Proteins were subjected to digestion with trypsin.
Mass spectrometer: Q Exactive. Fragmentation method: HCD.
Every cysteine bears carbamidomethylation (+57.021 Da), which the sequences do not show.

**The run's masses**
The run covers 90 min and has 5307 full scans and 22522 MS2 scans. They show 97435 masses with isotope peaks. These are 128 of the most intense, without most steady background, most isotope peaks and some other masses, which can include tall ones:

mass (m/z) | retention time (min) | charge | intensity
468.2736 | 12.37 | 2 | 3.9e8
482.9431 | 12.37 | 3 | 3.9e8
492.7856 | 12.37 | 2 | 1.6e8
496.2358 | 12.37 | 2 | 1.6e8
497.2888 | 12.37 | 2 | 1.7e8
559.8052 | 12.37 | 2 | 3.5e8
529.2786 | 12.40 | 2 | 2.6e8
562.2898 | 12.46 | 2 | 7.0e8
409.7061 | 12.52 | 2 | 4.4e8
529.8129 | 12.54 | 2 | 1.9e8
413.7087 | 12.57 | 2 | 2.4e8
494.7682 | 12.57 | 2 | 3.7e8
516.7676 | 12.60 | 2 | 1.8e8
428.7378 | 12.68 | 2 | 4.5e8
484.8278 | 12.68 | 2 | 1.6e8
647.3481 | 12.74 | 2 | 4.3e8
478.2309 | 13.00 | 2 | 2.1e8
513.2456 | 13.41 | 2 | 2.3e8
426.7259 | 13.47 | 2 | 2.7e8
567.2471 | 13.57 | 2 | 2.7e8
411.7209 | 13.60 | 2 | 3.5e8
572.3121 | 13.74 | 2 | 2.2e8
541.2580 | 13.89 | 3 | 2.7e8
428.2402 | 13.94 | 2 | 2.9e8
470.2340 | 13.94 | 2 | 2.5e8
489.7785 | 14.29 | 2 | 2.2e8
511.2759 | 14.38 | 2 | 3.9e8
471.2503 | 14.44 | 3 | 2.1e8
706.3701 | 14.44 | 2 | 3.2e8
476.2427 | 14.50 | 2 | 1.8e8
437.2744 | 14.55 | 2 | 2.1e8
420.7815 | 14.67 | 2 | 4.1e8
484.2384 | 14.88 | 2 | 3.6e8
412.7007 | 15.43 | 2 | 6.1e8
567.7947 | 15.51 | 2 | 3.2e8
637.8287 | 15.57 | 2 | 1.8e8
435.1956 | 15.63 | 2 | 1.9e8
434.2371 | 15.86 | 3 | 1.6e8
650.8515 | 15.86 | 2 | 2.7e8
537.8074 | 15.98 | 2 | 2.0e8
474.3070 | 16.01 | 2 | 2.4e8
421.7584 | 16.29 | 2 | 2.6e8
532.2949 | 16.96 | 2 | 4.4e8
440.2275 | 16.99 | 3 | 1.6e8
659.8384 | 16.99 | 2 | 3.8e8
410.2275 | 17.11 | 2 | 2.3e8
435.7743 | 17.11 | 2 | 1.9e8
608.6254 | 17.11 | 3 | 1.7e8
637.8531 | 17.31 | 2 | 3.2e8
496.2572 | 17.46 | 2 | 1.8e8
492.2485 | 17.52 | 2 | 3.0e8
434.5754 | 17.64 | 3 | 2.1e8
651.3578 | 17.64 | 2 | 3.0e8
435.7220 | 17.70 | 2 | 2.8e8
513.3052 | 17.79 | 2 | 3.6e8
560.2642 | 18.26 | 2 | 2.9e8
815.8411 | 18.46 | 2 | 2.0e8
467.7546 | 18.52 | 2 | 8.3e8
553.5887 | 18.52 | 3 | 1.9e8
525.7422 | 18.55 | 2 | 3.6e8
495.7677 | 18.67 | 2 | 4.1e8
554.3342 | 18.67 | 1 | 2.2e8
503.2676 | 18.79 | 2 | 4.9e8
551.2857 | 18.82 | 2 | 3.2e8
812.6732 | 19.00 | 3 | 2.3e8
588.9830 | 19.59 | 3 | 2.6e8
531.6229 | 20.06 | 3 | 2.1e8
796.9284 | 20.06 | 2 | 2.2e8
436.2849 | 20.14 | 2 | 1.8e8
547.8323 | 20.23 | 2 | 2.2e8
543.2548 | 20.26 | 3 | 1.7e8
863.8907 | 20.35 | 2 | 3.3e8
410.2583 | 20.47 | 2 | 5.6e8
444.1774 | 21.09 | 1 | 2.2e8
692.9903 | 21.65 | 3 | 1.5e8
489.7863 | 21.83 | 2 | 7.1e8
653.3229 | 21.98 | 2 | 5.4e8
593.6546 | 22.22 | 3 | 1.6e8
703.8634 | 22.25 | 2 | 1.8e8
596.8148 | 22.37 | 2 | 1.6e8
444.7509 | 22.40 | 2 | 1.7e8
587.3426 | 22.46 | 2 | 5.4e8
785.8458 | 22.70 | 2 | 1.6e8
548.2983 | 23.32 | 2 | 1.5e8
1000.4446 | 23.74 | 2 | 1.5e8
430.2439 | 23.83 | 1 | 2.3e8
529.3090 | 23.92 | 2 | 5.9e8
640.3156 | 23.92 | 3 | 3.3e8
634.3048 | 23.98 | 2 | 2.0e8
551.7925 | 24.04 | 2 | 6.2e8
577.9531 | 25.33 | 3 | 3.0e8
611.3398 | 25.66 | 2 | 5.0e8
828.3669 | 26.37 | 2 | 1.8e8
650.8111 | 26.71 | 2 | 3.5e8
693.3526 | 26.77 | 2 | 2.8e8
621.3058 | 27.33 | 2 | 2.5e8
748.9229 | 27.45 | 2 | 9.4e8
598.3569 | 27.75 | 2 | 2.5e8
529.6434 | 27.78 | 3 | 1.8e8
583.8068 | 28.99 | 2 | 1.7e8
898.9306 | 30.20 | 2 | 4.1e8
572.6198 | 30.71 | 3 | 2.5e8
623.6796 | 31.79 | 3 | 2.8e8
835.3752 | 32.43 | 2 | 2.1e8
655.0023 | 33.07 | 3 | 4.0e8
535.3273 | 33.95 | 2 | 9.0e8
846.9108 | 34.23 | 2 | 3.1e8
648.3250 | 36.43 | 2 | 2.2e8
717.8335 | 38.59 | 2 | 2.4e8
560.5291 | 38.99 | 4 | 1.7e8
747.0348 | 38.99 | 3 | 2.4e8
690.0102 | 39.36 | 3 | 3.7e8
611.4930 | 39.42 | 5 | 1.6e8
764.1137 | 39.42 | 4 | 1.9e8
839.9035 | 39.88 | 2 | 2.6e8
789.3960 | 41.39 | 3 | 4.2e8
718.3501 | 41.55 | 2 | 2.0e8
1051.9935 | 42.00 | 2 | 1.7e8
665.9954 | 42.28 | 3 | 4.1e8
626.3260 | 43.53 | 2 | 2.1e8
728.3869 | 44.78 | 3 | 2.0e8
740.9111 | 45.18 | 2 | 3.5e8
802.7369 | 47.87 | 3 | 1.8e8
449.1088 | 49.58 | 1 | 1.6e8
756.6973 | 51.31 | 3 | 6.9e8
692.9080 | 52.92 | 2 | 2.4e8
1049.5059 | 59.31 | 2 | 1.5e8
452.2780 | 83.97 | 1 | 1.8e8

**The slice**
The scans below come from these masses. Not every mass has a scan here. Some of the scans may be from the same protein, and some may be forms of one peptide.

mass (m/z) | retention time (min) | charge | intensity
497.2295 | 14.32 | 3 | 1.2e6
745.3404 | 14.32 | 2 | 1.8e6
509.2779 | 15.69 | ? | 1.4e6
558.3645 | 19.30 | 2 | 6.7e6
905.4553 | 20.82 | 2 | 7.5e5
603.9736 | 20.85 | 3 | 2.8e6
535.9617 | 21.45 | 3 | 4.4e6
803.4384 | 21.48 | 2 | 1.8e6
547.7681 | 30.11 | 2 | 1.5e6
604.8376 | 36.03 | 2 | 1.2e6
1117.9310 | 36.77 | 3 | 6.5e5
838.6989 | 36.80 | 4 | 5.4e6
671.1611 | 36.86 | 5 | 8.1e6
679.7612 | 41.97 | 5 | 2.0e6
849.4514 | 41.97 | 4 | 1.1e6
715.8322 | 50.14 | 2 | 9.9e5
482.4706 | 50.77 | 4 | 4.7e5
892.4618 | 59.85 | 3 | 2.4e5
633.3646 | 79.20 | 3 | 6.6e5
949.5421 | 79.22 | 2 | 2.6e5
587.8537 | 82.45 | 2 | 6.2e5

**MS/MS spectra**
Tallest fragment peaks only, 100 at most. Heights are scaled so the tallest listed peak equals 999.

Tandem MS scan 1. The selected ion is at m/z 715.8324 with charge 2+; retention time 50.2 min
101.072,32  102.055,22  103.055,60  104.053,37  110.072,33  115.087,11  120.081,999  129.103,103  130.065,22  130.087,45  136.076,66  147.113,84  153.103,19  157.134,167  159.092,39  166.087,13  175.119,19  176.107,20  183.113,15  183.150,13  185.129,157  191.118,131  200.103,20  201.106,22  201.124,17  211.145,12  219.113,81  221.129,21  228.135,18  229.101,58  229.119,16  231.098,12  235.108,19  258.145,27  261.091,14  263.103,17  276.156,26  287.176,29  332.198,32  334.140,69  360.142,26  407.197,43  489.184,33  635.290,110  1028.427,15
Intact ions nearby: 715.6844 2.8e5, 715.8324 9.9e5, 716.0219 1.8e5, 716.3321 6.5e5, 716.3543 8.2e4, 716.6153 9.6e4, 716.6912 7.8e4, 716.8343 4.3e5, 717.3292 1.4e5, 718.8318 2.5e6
ID: LAFADFMPMMEK, 99%
Assigned peaks: 147.113 [y1 +K]; 276.156 [y2 +E]; 407.197 [y3 +M]; 635.290 [y5 +PM]; 1028.427 [y8 +DFM]; 185.129 [b2 +LA]; 332.198 [b3 +F]; 129.103 [y1-H2O]; 130.087 [y1-NH3]; 258.145 [y2-H2O]; 157.134 [a2]; 191.118 [internal AF-CO]; 201.106 [internal MP-CO]; 219.113 [internal AF]; 229.101 [internal MP]; 235.108 [internal DF-CO]; 261.091 [internal ME]; 263.103 [internal DF]; 334.140 [internal FAD]; 360.142 [internal MPM]; 489.184 [internal PMME]; 102.055 [immonium E]; 104.053 [immonium M]; 120.081 [immonium F]

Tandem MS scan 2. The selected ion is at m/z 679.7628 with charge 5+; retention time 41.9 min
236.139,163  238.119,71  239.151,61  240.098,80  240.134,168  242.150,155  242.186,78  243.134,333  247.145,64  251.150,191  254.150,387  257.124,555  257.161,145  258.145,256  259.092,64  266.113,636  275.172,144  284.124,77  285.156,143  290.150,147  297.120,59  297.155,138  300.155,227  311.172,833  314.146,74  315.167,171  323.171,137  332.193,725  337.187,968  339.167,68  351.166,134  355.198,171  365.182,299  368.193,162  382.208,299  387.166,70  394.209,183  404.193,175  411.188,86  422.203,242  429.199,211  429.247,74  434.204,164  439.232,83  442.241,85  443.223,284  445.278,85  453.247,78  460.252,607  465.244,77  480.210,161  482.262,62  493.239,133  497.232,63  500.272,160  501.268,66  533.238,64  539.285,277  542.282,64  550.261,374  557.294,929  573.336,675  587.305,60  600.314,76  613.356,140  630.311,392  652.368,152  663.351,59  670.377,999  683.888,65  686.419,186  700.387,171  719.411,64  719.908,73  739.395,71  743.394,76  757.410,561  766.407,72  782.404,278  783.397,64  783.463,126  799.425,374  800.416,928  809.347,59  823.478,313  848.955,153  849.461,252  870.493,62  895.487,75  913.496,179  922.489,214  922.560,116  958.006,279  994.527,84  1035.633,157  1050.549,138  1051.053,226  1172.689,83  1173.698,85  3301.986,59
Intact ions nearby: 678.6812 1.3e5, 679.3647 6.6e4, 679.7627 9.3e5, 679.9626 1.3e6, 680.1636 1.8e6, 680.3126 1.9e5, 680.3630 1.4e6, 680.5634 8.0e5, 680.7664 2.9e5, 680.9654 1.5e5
ID: (+43.01)-SLKEELGIEGPVNAAFVCAGHHIVHIIQGQK, 85%
Assigned peaks: 275.172 [y2 +QK]; 332.193 [y3 +G]; 460.252 [y4 +Q]; 573.336 [y5 +I]; 686.419 [y6 +I]; 823.478 [y7 +H]; 1035.633 [y9 +IV]; 1172.689 [y10 +H]; 683.888 [y12++ +GH]; 719.411 [y13++ +A]; 799.425 [y14++ +C]; 848.955 [y15++ +V]; 922.489 [y16++ +F]; 958.006 [y17++ +A]; 1050.549 [y19++ +NA]; 501.268 [b4]; 630.311 [b5 +E]; 743.394 [b6 +L]; 800.416 [b7 +G]; 913.496 [b8 +I]; 257.161 [y2-H2O]; 258.145 [y2-NH3]; 315.167 [y3-NH3]; 442.241 [y4-H2O]; 443.223 [y4-NH3]; 355.198 [b3-NH3]; 782.404 [b7-H2O]; 895.487 [b8-H2O]; 254.150 [internal GPV]; 257.124 [internal NAA]; 266.113 [internal EGP-H2O]; 284.124 [internal EGP]; 285.156 [internal VNA]; 290.150 [internal AAF]; 300.155 [internal ELG]; 311.172 [internal PVN]; 314.146 [internal QGQ]; 368.193 [internal GPVN]; 382.208 [internal PVNA]; 404.193 [internal NAAF]; 429.199 [internal EELG]; 453.247 [internal PVNAA]; 500.272 [internal LKEE]; 600.314 [internal PVNAAF]; 719.908 [y13++ M+1]; 849.461 [y15++ M+1]; 1051.053 [y19++ M+1]; 1173.698 [y10 M+1]

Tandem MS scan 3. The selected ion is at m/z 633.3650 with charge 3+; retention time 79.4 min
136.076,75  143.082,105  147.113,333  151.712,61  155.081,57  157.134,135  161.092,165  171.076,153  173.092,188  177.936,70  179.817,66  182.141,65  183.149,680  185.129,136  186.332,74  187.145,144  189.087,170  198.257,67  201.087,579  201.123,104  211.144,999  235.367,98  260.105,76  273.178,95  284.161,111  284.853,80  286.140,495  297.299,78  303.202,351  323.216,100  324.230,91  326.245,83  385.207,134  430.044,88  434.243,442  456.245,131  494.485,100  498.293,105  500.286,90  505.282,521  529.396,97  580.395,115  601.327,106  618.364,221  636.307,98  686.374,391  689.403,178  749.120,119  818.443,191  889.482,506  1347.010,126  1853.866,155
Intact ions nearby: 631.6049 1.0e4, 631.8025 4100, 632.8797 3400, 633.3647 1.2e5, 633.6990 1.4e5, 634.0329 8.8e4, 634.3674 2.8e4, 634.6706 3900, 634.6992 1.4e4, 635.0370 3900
ID: STLGDLVPLIAEALAMGVK, 99%
Assigned peaks: 147.113 [y1 +K]; 303.202 [y3 +GV]; 434.243 [y4 +M]; 505.282 [y5 +A]; 618.364 [y6 +L]; 689.403 [y7 +A]; 818.443 [y8 +E]; 889.482 [y9 +A]; 189.087 [b2 +ST]; 686.374 [b7]; 171.076 [b2-H2O]; 284.161 [b3-H2O]; 161.092 [a2]; 260.105 [internal AMG]; 286.140 [internal LGD]; 324.230 [internal PLI]; 385.207 [internal GDLV]

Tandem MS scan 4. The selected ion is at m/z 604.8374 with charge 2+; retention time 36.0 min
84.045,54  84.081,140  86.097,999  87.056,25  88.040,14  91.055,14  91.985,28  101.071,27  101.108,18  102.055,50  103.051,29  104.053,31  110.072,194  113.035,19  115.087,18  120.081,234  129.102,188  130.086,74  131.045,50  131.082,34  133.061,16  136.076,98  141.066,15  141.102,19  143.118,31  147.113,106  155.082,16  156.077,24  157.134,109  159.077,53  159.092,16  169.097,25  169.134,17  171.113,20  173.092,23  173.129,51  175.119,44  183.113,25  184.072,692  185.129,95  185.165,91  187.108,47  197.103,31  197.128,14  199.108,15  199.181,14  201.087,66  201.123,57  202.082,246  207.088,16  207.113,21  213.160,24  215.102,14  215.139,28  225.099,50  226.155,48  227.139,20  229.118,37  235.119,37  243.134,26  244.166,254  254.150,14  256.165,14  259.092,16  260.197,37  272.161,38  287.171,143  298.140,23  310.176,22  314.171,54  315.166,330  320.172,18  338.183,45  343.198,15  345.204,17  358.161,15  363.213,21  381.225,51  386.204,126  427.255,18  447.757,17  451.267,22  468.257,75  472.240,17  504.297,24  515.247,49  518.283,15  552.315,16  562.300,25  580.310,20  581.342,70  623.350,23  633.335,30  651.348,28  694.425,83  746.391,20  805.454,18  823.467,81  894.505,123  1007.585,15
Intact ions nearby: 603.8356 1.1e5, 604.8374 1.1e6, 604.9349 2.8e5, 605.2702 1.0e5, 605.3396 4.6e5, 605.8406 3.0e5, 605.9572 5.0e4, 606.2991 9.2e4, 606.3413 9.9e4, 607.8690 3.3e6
ID: unassigned

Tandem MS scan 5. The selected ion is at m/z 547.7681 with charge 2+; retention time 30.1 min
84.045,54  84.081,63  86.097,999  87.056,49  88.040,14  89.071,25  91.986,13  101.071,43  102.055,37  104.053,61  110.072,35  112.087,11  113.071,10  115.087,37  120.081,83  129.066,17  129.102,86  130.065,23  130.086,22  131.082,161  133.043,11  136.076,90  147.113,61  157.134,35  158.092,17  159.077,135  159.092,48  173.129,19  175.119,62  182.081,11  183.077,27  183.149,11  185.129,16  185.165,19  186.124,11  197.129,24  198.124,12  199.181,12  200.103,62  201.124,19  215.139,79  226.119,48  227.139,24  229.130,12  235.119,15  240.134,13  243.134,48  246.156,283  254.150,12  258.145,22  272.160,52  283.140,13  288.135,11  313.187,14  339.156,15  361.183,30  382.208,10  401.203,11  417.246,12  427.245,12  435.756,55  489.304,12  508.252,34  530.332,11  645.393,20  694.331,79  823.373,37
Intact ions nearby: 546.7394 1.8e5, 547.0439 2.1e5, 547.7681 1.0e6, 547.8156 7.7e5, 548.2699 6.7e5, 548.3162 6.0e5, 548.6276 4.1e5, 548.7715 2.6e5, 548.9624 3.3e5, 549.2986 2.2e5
ID: SAIEWFDAR, 99%
Assigned peaks: 175.119 [y1 +R]; 246.156 [y2 +A]; 361.183 [y3 +D]; 508.252 [y4 +F]; 694.331 [y5 +W]; 823.373 [y6 +E]; 159.077 [b2 +SA]; 272.160 [b3 +I]; 401.203 [b4 +E]; 158.092 [y1-NH3]; 229.130 [y2-NH3]; 339.156 [y5-NH3++]; 254.150 [b3-H2O]; 131.082 [a2]; 157.134 [internal AI-CO]; 185.129 [internal AI]; 215.139 [internal IE-CO]; 243.134 [internal IE]; 84.045 [immonium E-H2O]; 86.097 [immonium L/I]; 88.040 [immonium D]; 102.055 [immonium E]; 112.087 [immonium R-NH3]; 120.081 [immonium F]; 159.092 [immonium W]

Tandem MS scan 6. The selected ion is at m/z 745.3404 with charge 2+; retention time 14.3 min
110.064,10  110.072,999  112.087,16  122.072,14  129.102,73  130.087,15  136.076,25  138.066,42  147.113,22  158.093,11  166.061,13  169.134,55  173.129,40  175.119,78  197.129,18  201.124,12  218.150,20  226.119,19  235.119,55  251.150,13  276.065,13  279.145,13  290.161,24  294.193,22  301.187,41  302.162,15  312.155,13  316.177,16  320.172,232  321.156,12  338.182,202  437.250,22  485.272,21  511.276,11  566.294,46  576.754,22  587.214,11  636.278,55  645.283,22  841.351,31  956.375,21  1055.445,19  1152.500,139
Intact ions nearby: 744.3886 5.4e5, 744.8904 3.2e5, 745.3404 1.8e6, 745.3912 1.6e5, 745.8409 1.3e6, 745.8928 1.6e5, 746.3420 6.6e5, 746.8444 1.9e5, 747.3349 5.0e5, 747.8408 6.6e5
ID: SLHPVDCDEVYR, 99%
Assigned peaks: 175.119 [y1 +R]; 437.250 [y3 +VY]; 566.294 [y4 +E]; 841.351 [y6 +CD]; 956.375 [y7 +D]; 1055.445 [y8 +V]; 645.283 [y10++ +HP]; 201.124 [b2 +SL]; 338.182 [b3 +H]; 1152.500 [b10]; 576.754 [b10++]; 158.093 [y1-NH3]; 321.156 [y2-NH3]; 636.278 [y10-H2O++]; 320.172 [b3-H2O]; 173.129 [a2]; 169.134 [internal PV-CO]; 197.129 [internal PV]; 235.119 [internal HP]; 251.150 [internal LH]; 276.065 [internal DC]; 312.155 [internal PVD]; 587.214 [internal PVDCD]; 110.072 [immonium H]; 112.087 [immonium R-NH3]; 136.076 [immonium Y]

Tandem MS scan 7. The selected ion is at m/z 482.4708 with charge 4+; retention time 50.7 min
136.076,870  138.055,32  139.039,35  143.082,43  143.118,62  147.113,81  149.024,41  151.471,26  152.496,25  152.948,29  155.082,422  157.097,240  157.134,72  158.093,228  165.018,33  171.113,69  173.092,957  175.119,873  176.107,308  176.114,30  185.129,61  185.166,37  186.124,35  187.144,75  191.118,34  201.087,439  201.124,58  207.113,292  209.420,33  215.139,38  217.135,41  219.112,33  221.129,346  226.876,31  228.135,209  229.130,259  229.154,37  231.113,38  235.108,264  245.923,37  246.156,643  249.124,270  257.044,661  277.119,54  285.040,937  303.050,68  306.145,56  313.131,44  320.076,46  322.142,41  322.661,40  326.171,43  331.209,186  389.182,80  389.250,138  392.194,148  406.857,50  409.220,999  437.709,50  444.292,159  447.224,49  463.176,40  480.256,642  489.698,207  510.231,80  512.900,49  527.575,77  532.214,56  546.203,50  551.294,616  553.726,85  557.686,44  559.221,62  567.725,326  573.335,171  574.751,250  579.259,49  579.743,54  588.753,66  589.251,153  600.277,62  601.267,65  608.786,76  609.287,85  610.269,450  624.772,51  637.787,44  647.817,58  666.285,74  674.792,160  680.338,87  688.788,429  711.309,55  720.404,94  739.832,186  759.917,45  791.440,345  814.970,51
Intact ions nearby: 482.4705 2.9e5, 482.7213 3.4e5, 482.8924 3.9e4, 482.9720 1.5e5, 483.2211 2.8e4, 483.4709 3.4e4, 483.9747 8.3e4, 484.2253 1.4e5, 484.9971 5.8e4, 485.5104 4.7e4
ID: none found

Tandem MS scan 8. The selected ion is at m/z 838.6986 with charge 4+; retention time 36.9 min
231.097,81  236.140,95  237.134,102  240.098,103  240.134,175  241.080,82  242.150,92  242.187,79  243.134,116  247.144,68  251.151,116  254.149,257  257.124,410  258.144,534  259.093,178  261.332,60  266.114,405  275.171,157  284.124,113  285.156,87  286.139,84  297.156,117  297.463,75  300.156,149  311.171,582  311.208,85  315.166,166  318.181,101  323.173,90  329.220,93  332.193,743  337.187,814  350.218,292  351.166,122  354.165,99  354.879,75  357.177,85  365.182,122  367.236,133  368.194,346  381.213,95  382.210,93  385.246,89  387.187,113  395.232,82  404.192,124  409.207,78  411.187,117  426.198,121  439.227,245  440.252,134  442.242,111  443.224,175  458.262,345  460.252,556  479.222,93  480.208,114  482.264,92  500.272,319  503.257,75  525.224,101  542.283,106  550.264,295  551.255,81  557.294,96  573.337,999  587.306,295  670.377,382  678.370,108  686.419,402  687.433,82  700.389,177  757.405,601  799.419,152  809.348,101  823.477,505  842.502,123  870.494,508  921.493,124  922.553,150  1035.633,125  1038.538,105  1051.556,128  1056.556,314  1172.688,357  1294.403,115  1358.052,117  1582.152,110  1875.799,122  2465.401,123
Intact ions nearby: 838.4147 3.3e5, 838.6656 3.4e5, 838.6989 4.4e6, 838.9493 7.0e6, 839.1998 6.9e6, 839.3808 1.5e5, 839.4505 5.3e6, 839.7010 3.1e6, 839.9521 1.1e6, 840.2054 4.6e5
Against scan 2, the neutral mass is about 43.01 Da lighter. The peaks in common include scan 2's y3, y4, y5, y6, y7, y9, y10 and y14++. Shifted by that mass: that scan's b4 to 458.262, b5 to 587.306, b6 to 700.389, b7 to 757.405, b8 to 870.494.
ID: SLKEELGIEGPVNAAFVCAGHHIVHIIQGQK, 99%
Assigned peaks: 275.171 [y2 +QK]; 332.193 [y3 +G]; 460.252 [y4 +Q]; 573.337 [y5 +I]; 686.419 [y6 +I]; 823.477 [y7 +H]; 922.553 [y8 +V]; 1035.633 [y9 +I]; 1172.688 [y10 +H]; 799.419 [y14++]; 329.220 [b3 +SLK]; 458.262 [b4 +E]; 587.306 [b5 +E]; 700.389 [b6 +L]; 757.405 [b7 +G]; 870.494 [b8 +I]; 500.272 [b9++ +E]; 1056.556 [b10 +G]; 258.144 [y2-NH3]; 315.166 [y3-NH3]; 442.242 [y4-H2O]; 443.224 [y4-NH3]; 311.208 [b3-H2O]; 440.252 [b4-H2O]; 1038.538 [b10-H2O]; 842.502 [a8]; 231.097 [internal EE-CO]; 237.134 [internal VH]; 241.080 [internal EE-H2O]; 242.150 [internal IQ]; 242.187 [internal LK]; 243.134 [internal EL]; 247.144 [internal FV]; 251.151 [internal HI]; 254.149 [internal GPV]; 257.124 [internal NAA]; 259.093 [internal EE]; 266.114 [internal EGP-H2O]; 284.124 [internal EGP]; 285.156 [internal VNA]; 300.156 [internal ELG]; 311.171 [internal PVN]; 318.181 [internal AFV]; 350.218 [internal HIV]; 357.177 [internal GIEG]; 368.194 [internal GPVN]; 382.210 [internal PVNA]; 387.187 [internal KEE]; 404.192 [internal NAAF]

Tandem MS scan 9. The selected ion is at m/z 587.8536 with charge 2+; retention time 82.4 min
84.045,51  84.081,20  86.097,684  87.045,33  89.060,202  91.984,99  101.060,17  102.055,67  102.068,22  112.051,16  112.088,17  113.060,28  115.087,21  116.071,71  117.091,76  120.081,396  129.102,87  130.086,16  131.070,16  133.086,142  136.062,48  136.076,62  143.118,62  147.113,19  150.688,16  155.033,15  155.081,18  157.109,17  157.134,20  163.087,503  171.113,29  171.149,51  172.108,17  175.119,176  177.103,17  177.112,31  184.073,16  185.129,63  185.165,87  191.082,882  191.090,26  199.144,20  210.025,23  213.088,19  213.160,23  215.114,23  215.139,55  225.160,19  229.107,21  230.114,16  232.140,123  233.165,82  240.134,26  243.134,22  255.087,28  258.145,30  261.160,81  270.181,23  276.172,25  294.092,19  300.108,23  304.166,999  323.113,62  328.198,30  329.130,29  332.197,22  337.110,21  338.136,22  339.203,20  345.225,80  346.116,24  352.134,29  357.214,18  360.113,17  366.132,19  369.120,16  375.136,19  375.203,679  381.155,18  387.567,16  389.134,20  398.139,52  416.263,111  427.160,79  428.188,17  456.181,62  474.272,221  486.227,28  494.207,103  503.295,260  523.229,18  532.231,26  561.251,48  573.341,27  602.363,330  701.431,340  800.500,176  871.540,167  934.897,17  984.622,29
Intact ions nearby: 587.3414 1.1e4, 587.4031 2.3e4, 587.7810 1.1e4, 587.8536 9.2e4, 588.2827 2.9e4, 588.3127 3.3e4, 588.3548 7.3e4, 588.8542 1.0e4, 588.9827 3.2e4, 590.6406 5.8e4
ID: (+43.01)-FLAVVVSALGR, 90%
Assigned peaks: 175.119 [y1 +R]; 232.140 [y2 +G]; 345.225 [y3 +L]; 416.263 [y4 +A]; 503.295 [y5 +S]; 602.363 [y6 +V]; 701.431 [y7 +V]; 800.500 [y8 +V]; 871.540 [y9 +A]; 984.622 [y10 +L]; 191.082 [b1 +(+43.01)-F]; 304.166 [b2 +L]; 375.203 [b3 +A]; 474.272 [b4 +V]; 573.341 [b5 +V]; 157.109 [y1-H2O]; 215.114 [y2-NH3]; 328.198 [y3-NH3]; 163.087 [a1]; 276.172 [a2]; 143.118 [internal AV-CO]; 157.134 [internal LA-CO]; 171.113 [internal AV]; 171.149 [internal VV-CO]; 185.129 [internal LA]; 199.144 [internal VV]; 240.134 [internal VSA-H2O]; 258.145 [internal VSA]; 270.181 [internal AVV]; 357.214 [internal VVSA]; 86.097 [immonium L/I]; 112.088 [immonium R-NH3]; 120.081 [immonium F]

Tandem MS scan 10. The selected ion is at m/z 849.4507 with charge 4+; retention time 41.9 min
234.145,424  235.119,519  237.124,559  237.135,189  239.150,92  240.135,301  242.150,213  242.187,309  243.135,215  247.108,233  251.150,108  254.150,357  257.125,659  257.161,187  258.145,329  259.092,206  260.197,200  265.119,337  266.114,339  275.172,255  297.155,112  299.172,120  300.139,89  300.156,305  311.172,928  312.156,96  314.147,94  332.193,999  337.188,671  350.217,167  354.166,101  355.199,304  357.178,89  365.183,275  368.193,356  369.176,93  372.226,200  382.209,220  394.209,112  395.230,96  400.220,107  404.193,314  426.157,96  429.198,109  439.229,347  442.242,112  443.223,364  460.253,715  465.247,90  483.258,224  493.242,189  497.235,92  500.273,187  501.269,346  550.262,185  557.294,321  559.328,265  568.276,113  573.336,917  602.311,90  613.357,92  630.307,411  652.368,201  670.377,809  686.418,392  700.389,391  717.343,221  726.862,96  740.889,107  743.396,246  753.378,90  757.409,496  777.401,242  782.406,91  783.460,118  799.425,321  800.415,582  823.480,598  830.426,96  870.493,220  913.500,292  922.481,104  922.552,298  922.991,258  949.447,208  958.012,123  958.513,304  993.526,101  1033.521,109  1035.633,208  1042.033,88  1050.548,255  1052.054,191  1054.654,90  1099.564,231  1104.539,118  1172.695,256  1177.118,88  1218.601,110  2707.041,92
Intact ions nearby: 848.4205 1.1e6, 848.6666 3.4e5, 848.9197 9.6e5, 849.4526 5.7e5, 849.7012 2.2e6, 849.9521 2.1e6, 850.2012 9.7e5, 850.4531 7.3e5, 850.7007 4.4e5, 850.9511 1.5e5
The same neutral mass as scan 2, in a different charge state and at about the same time. Shared peaks include that scan's y6, y7, y9, y10, y14++, y16++, y17++ and y19++.
ID: (+43.01)-SLKEELGIEGPVNAAFVCAGHHIVHIIQGQK, 90%
Assigned peaks: 275.172 [y2 +QK]; 332.193 [y3 +G]; 460.253 [y4 +Q]; 573.336 [y5 +I]; 686.418 [y6 +I]; 823.480 [y7 +H]; 922.552 [y8 +V]; 1035.633 [y9 +I]; 1172.695 [y10 +H]; 799.425 [y14++]; 922.481 [y16++ +FV]; 958.012 [y17++ +A]; 993.526 [y18++ +A]; 1050.548 [y19++ +N]; 1177.118 [y22++ +GPV]; 372.226 [b3 +(+43.01)-SLK]; 501.269 [b4 +E]; 630.307 [b5 +E]; 743.396 [b6 +L]; 800.415 [b7 +G]; 913.500 [b8 +I]; 1099.564 [b10 +EG]; 740.889 [b14++]; 257.161 [y2-H2O]; 258.145 [y2-NH3]; 442.242 [y4-H2O]; 443.223 [y4-NH3]; 1042.033 [y19-NH3++]; 355.199 [b3-NH3]; 483.258 [b4-H2O]; 782.406 [b7-H2O]; 254.150 [internal GPV]; 257.125 [internal NAA]; 299.172 [internal IQG]; 300.156 [internal ELG]; 311.172 [internal PVN]; 314.147 [internal QGQ]; 350.217 [internal HIV]; 357.178 [internal GIEG]; 368.193 [internal GPVN]; 382.209 [internal PVNA]; 404.193 [internal NAAF]; 426.157 [internal CAGH]; 429.198 [internal EELG]; 500.273 [internal LKEE]

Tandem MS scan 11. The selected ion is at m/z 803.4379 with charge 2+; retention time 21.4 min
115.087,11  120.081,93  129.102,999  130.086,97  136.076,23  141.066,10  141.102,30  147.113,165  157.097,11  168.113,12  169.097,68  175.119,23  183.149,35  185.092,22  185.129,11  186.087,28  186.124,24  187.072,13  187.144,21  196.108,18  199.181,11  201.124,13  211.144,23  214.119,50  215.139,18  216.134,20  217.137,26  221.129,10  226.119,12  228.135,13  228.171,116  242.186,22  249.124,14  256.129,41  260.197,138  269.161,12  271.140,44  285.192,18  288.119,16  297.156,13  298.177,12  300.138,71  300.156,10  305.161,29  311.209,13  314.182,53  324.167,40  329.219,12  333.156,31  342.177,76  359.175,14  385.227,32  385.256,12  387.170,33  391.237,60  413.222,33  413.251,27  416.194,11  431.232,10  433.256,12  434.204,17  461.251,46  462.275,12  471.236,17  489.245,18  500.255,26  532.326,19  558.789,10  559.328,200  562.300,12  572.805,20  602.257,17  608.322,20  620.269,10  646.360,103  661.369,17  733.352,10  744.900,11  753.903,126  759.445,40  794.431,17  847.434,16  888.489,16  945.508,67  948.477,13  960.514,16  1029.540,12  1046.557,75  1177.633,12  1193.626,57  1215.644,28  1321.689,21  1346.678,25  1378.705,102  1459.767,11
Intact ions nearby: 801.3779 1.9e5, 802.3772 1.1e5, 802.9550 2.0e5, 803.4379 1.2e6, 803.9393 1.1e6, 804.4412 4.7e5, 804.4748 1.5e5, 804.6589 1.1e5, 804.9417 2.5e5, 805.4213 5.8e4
ID: VKGGAFTGEISPAMIK, 99%
Assigned peaks: 147.113 [y1 +K]; 260.197 [y2 +I]; 391.237 [y3 +M]; 462.275 [y4 +A]; 559.328 [y5 +P]; 646.360 [y6 +S]; 759.445 [y7 +I]; 888.489 [y8 +E]; 945.508 [y9 +G]; 1046.557 [y10 +T]; 1193.626 [y11 +F]; 1321.689 [y13 +GA]; 1378.705 [y14 +G]; 753.903 [y15++ +K]; 228.171 [b2 +VK]; 285.192 [b3 +G]; 413.251 [b5 +GA]; 661.369 [b7 +FT]; 847.434 [b9 +GE]; 960.514 [b10 +I]; 572.805 [b12++ +SP]; 1215.644 [b13 +A]; 608.322 [b13++]; 1346.678 [b14 +M]; 1459.767 [b15 +I]; 129.102 [y1-H2O]; 130.086 [y1-NH3]; 242.186 [y2-H2O]; 744.900 [y15-H2O++]; 211.144 [b2-NH3]; 1029.540 [b11-H2O]; 385.256 [a5]; 794.431 [prec-H2O++]; 141.102 [internal PA-CO]; 157.097 [internal SP-CO]; 169.097 [internal PA]; 185.092 [internal SP]; 186.087 [internal GGA]; 186.124 [internal KG]; 187.072 [internal GE]; 201.124 [internal IS]; 221.129 [internal FT-CO]; 249.124 [internal FT]; 256.129 [internal SPA]; 288.119 [internal TGE]; 298.177 [internal ISP]; 300.138 [internal PAM]; 300.156 [internal GEI]; 314.182 [internal KGGA]; 333.156 [internal GGAF]; 387.170 [internal SPAM]; 413.222 [internal PAMI]; 120.081 [immonium F]

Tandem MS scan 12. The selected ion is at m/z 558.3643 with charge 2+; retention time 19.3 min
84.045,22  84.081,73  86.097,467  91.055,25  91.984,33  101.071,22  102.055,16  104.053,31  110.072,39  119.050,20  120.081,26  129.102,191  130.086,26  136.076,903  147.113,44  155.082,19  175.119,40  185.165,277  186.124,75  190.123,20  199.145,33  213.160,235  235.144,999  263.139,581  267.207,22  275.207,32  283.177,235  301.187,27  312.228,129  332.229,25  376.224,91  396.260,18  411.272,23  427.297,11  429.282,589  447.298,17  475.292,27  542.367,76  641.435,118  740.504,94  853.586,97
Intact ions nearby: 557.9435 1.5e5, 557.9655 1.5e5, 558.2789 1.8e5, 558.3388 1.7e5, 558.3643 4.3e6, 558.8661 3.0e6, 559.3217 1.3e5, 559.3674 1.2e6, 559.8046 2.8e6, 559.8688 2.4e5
ID: YVIVVIPGKK, 99%
Assigned peaks: 147.113 [y1 +K]; 275.207 [y2 +K]; 332.229 [y3 +G]; 429.282 [y4 +P]; 542.367 [y5 +I]; 641.435 [y6 +V]; 740.504 [y7 +V]; 853.586 [y8 +I]; 427.297 [y8++]; 263.139 [b2 +YV]; 376.224 [b3 +I]; 475.292 [b4 +V]; 129.102 [y1-H2O]; 130.086 [y1-NH3]; 411.272 [y4-H2O]; 235.144 [a2]; 447.298 [a4]; 155.082 [internal PG]; 185.165 [internal VI-CO]; 186.124 [internal GK]; 199.145 [internal VV]; 213.160 [internal VI]; 283.177 [internal PGK]; 312.228 [internal VIV]; 396.260 [internal IPGK]; 84.081 [immonium K-NH3]; 86.097 [immonium L/I]; 136.076 [immonium Y]

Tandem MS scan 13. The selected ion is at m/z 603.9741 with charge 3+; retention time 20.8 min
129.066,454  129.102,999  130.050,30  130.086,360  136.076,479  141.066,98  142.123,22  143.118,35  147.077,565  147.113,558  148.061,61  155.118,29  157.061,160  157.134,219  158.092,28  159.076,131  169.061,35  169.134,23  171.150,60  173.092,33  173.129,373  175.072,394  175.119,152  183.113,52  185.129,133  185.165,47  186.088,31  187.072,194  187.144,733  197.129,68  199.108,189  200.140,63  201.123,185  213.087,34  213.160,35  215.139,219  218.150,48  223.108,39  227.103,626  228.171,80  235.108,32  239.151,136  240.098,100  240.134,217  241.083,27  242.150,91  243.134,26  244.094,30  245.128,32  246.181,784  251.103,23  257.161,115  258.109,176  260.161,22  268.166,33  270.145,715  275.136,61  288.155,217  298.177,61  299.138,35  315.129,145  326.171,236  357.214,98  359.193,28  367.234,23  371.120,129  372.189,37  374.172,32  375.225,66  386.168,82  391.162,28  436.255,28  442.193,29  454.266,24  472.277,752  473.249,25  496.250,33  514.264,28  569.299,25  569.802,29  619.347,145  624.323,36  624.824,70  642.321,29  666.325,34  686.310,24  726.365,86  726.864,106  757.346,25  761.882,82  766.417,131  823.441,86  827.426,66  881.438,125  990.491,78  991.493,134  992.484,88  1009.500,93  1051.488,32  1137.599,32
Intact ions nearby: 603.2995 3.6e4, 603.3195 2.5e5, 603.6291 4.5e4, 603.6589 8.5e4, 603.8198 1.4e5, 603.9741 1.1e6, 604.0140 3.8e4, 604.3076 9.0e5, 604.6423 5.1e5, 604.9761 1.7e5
ID: SSLAGEQKQDFFPEVK, 99%
Assigned peaks: 147.113 [y1 +K]; 246.181 [y2 +V]; 375.225 [y3 +E]; 472.277 [y4 +P]; 619.347 [y5 +F]; 766.417 [y6 +F]; 881.438 [y7 +D]; 1009.500 [y8 +Q]; 1137.599 [y9 +K]; 569.299 [y9++]; 726.365 [y12++ +GEQ]; 761.882 [y13++ +A]; 175.072 [b2 +SS]; 288.155 [b3 +L]; 359.193 [b4 +A]; 129.102 [y1-H2O]; 130.086 [y1-NH3]; 228.171 [y2-H2O]; 357.214 [y3-H2O]; 454.266 [y4-H2O]; 991.493 [y8-H2O]; 496.250 [y8-H2O++]; 624.323 [y10-H2O++]; 624.824 [y10-NH3++]; 157.061 [b2-H2O]; 270.145 [b3-H2O]; 147.077 [a2]; 260.161 [a3]; 129.066 [internal AG]; 157.134 [internal LA-CO]; 159.076 [internal GE-CO]; 169.061 [internal GE-H2O]; 173.129 [internal SL-CO]; 183.113 [internal SL-H2O]; 185.129 [internal LA]; 187.072 [internal GE]; 199.108 [internal PE-CO]; 201.123 [internal SL]; 227.103 [internal PE]; 240.098 [internal EQ-H2O]; 242.150 [internal LAG]; 244.094 [internal QD]; 245.128 [internal FP]; 257.161 [internal QK]; 258.109 [internal EQ]; 315.129 [internal GEQ]; 326.171 [internal PEV]; 372.189 [internal KQD]; 374.172 [internal FPE]; 386.168 [internal AGEQ]; 391.162 [internal QDF]; 514.264 [internal EQKQ]; 569.802 [y9++ M+1]; 726.864 [y12++ M+1]

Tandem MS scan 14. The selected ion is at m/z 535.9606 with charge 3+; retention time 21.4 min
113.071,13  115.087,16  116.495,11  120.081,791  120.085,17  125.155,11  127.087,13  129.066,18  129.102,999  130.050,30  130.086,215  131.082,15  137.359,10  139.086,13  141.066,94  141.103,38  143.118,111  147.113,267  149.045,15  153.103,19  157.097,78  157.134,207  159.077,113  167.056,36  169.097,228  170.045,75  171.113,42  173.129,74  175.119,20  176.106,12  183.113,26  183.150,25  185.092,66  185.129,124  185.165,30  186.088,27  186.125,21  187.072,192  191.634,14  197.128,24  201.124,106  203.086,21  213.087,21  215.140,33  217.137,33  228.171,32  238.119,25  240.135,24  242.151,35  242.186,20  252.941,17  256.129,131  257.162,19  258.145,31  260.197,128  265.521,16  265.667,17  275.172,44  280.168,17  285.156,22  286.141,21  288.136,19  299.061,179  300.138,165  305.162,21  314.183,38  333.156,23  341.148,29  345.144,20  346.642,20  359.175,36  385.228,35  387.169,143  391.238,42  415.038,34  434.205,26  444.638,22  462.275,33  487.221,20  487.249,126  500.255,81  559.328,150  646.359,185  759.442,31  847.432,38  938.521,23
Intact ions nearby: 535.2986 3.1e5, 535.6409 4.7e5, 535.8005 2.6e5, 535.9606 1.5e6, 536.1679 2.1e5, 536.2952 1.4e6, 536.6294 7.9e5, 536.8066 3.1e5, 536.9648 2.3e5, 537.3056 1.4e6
Same neutral mass as scan 11, in a different charge state and at about the same time. Recurring here: that scan's b9, y1, y2, y3, y4, y5, y6 and y7.
ID: VKGGAFTGEISPAMIK, 99%
Assigned peaks: 147.113 [y1 +K]; 260.197 [y2 +I]; 391.238 [y3 +M]; 462.275 [y4 +A]; 559.328 [y5 +P]; 280.168 [y5++]; 646.359 [y6 +S]; 759.442 [y7 +I]; 228.171 [b2 +VK]; 847.432 [b9]; 129.102 [y1-H2O]; 130.086 [y1-NH3]; 242.186 [y2-H2O]; 186.088 [internal GGA]; 238.119 [internal SPA-H2O]; 256.129 [internal SPA]; 300.138 [internal PAM]; 314.183 [internal KGGA]; 333.156 [internal GGAF]; 387.169 [internal SPAM]; 120.081 [immonium F]

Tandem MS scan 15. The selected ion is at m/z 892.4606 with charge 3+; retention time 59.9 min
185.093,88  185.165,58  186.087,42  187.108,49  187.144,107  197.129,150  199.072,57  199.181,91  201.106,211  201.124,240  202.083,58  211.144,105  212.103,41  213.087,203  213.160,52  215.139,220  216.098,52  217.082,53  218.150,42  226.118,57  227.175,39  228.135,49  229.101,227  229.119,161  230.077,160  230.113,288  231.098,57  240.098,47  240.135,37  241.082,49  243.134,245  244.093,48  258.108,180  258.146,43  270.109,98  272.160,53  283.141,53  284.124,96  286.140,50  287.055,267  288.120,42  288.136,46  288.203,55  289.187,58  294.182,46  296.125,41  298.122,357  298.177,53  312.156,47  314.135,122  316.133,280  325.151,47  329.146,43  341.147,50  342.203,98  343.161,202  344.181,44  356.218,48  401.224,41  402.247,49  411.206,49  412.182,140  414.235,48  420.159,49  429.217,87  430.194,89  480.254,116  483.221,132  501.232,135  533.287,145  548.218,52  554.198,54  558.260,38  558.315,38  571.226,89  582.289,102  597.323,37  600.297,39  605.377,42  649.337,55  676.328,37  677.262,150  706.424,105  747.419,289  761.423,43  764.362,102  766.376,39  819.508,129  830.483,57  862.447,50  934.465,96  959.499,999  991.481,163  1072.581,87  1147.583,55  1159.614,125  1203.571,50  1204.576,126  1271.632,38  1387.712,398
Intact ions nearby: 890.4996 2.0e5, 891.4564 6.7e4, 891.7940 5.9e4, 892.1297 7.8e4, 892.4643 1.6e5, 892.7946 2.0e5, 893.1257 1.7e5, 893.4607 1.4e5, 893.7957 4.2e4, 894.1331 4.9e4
ID: GTEAAAVTTIEIMPMSLPDTIMLNR, 98%
Assigned peaks: 402.247 [y3 +LNR]; 533.287 [y4 +M]; 747.419 [y6 +TI]; 862.447 [y7 +D]; 959.499 [y8 +P]; 480.254 [y8++]; 1072.581 [y9 +L]; 1159.614 [y10 +S]; 1387.712 [y12 +PM]; 288.120 [b3 +GTE]; 430.194 [b5 +AA]; 501.232 [b6 +A]; 600.297 [b7 +V]; 270.109 [b3-H2O]; 341.147 [b4-H2O]; 412.182 [b5-H2O]; 483.221 [b6-H2O]; 582.289 [b7-H2O]; 272.160 [internal AVT]; 296.125 [internal PDT-H2O]; 298.122 [internal PMS-H2O]; 298.177 [internal SLP]; 314.135 [internal PDT]; 316.133 [internal PMS]; 343.161 [internal EAAA]; 344.181 [internal TIE]; 356.218 [internal IEI]; 429.217 [internal PMSL]; 558.260 [internal PDTIM]

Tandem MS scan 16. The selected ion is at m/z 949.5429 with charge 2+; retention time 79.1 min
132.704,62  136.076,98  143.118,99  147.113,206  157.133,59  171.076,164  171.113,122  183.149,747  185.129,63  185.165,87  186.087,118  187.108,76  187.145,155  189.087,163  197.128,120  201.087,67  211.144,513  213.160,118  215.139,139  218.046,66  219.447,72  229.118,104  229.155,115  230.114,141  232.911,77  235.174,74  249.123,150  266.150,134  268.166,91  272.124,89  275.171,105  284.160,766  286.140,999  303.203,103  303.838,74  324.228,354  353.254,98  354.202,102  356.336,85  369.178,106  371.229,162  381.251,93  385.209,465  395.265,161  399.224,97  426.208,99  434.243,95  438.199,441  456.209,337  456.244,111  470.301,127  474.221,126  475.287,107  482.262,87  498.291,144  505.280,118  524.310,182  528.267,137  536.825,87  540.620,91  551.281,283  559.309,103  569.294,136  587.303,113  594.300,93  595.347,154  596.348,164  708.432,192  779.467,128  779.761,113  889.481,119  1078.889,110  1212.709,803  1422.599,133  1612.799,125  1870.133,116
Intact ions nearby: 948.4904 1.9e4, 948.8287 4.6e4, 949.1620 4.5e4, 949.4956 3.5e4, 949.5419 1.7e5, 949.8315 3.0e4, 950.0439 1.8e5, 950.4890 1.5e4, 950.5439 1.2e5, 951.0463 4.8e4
Same neutral mass as scan 3, in a different charge state and at about the same time. Recurring here: scan 3's b2, y1, y3, y4, y5 and y9.
ID: STLGDLVPLIAEALAMGVK, 99%
Assigned peaks: 147.113 [y1 +K]; 303.203 [y3 +GV]; 434.243 [y4 +M]; 505.280 [y5 +A]; 889.481 [y9]; 1212.709 [y12 +PLI]; 189.087 [b2 +ST]; 474.221 [b5 +LGD]; 587.303 [b6 +L]; 229.155 [y2-NH3]; 171.076 [b2-H2O]; 284.160 [b3-H2O]; 456.209 [b5-H2O]; 569.294 [b6-H2O]; 559.309 [a6]; 272.124 [internal AEA]; 286.140 [internal LGD]; 324.228 [internal PLI]; 385.209 [internal GDLV]; 395.265 [internal PLIA]; 399.224 [internal LGDL]; 524.310 [internal PLIAE]; 595.347 [internal PLIAEA]

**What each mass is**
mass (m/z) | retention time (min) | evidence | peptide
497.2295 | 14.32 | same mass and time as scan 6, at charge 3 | SLHPVDCDEVYR
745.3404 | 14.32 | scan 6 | SLHPVDCDEVYR
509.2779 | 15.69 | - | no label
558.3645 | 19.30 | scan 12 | YVIVVIPGKK
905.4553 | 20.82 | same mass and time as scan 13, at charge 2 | SSLAGEQKQDFFPEVK
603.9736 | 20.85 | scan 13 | SSLAGEQKQDFFPEVK
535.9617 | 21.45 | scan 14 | VKGGAFTGEISPAMIK
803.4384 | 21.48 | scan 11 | VKGGAFTGEISPAMIK
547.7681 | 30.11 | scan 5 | SAIEWFDAR
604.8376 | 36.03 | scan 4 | no label
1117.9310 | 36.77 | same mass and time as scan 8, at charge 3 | SLKEELGIEGPVNAAFVCAGHHIVHIIQGQK
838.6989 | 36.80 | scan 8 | SLKEELGIEGPVNAAFVCAGHHIVHIIQGQK
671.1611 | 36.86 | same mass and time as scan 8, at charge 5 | SLKEELGIEGPVNAAFVCAGHHIVHIIQGQK
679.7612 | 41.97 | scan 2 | (+43.01)-SLKEELGIEGPVNAAFVCAGHHIVHIIQGQK
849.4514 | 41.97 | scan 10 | (+43.01)-SLKEELGIEGPVNAAFVCAGHHIVHIIQGQK
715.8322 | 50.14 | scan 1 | LAFADFMPMMEK
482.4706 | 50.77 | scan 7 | no label
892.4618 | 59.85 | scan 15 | GTEAAAVTTIEIMPMSLPDTIMLNR
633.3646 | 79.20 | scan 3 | STLGDLVPLIAEALAMGVK
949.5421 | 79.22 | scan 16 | STLGDLVPLIAEALAMGVK
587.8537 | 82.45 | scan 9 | (+43.01)-FLAVVVSALGR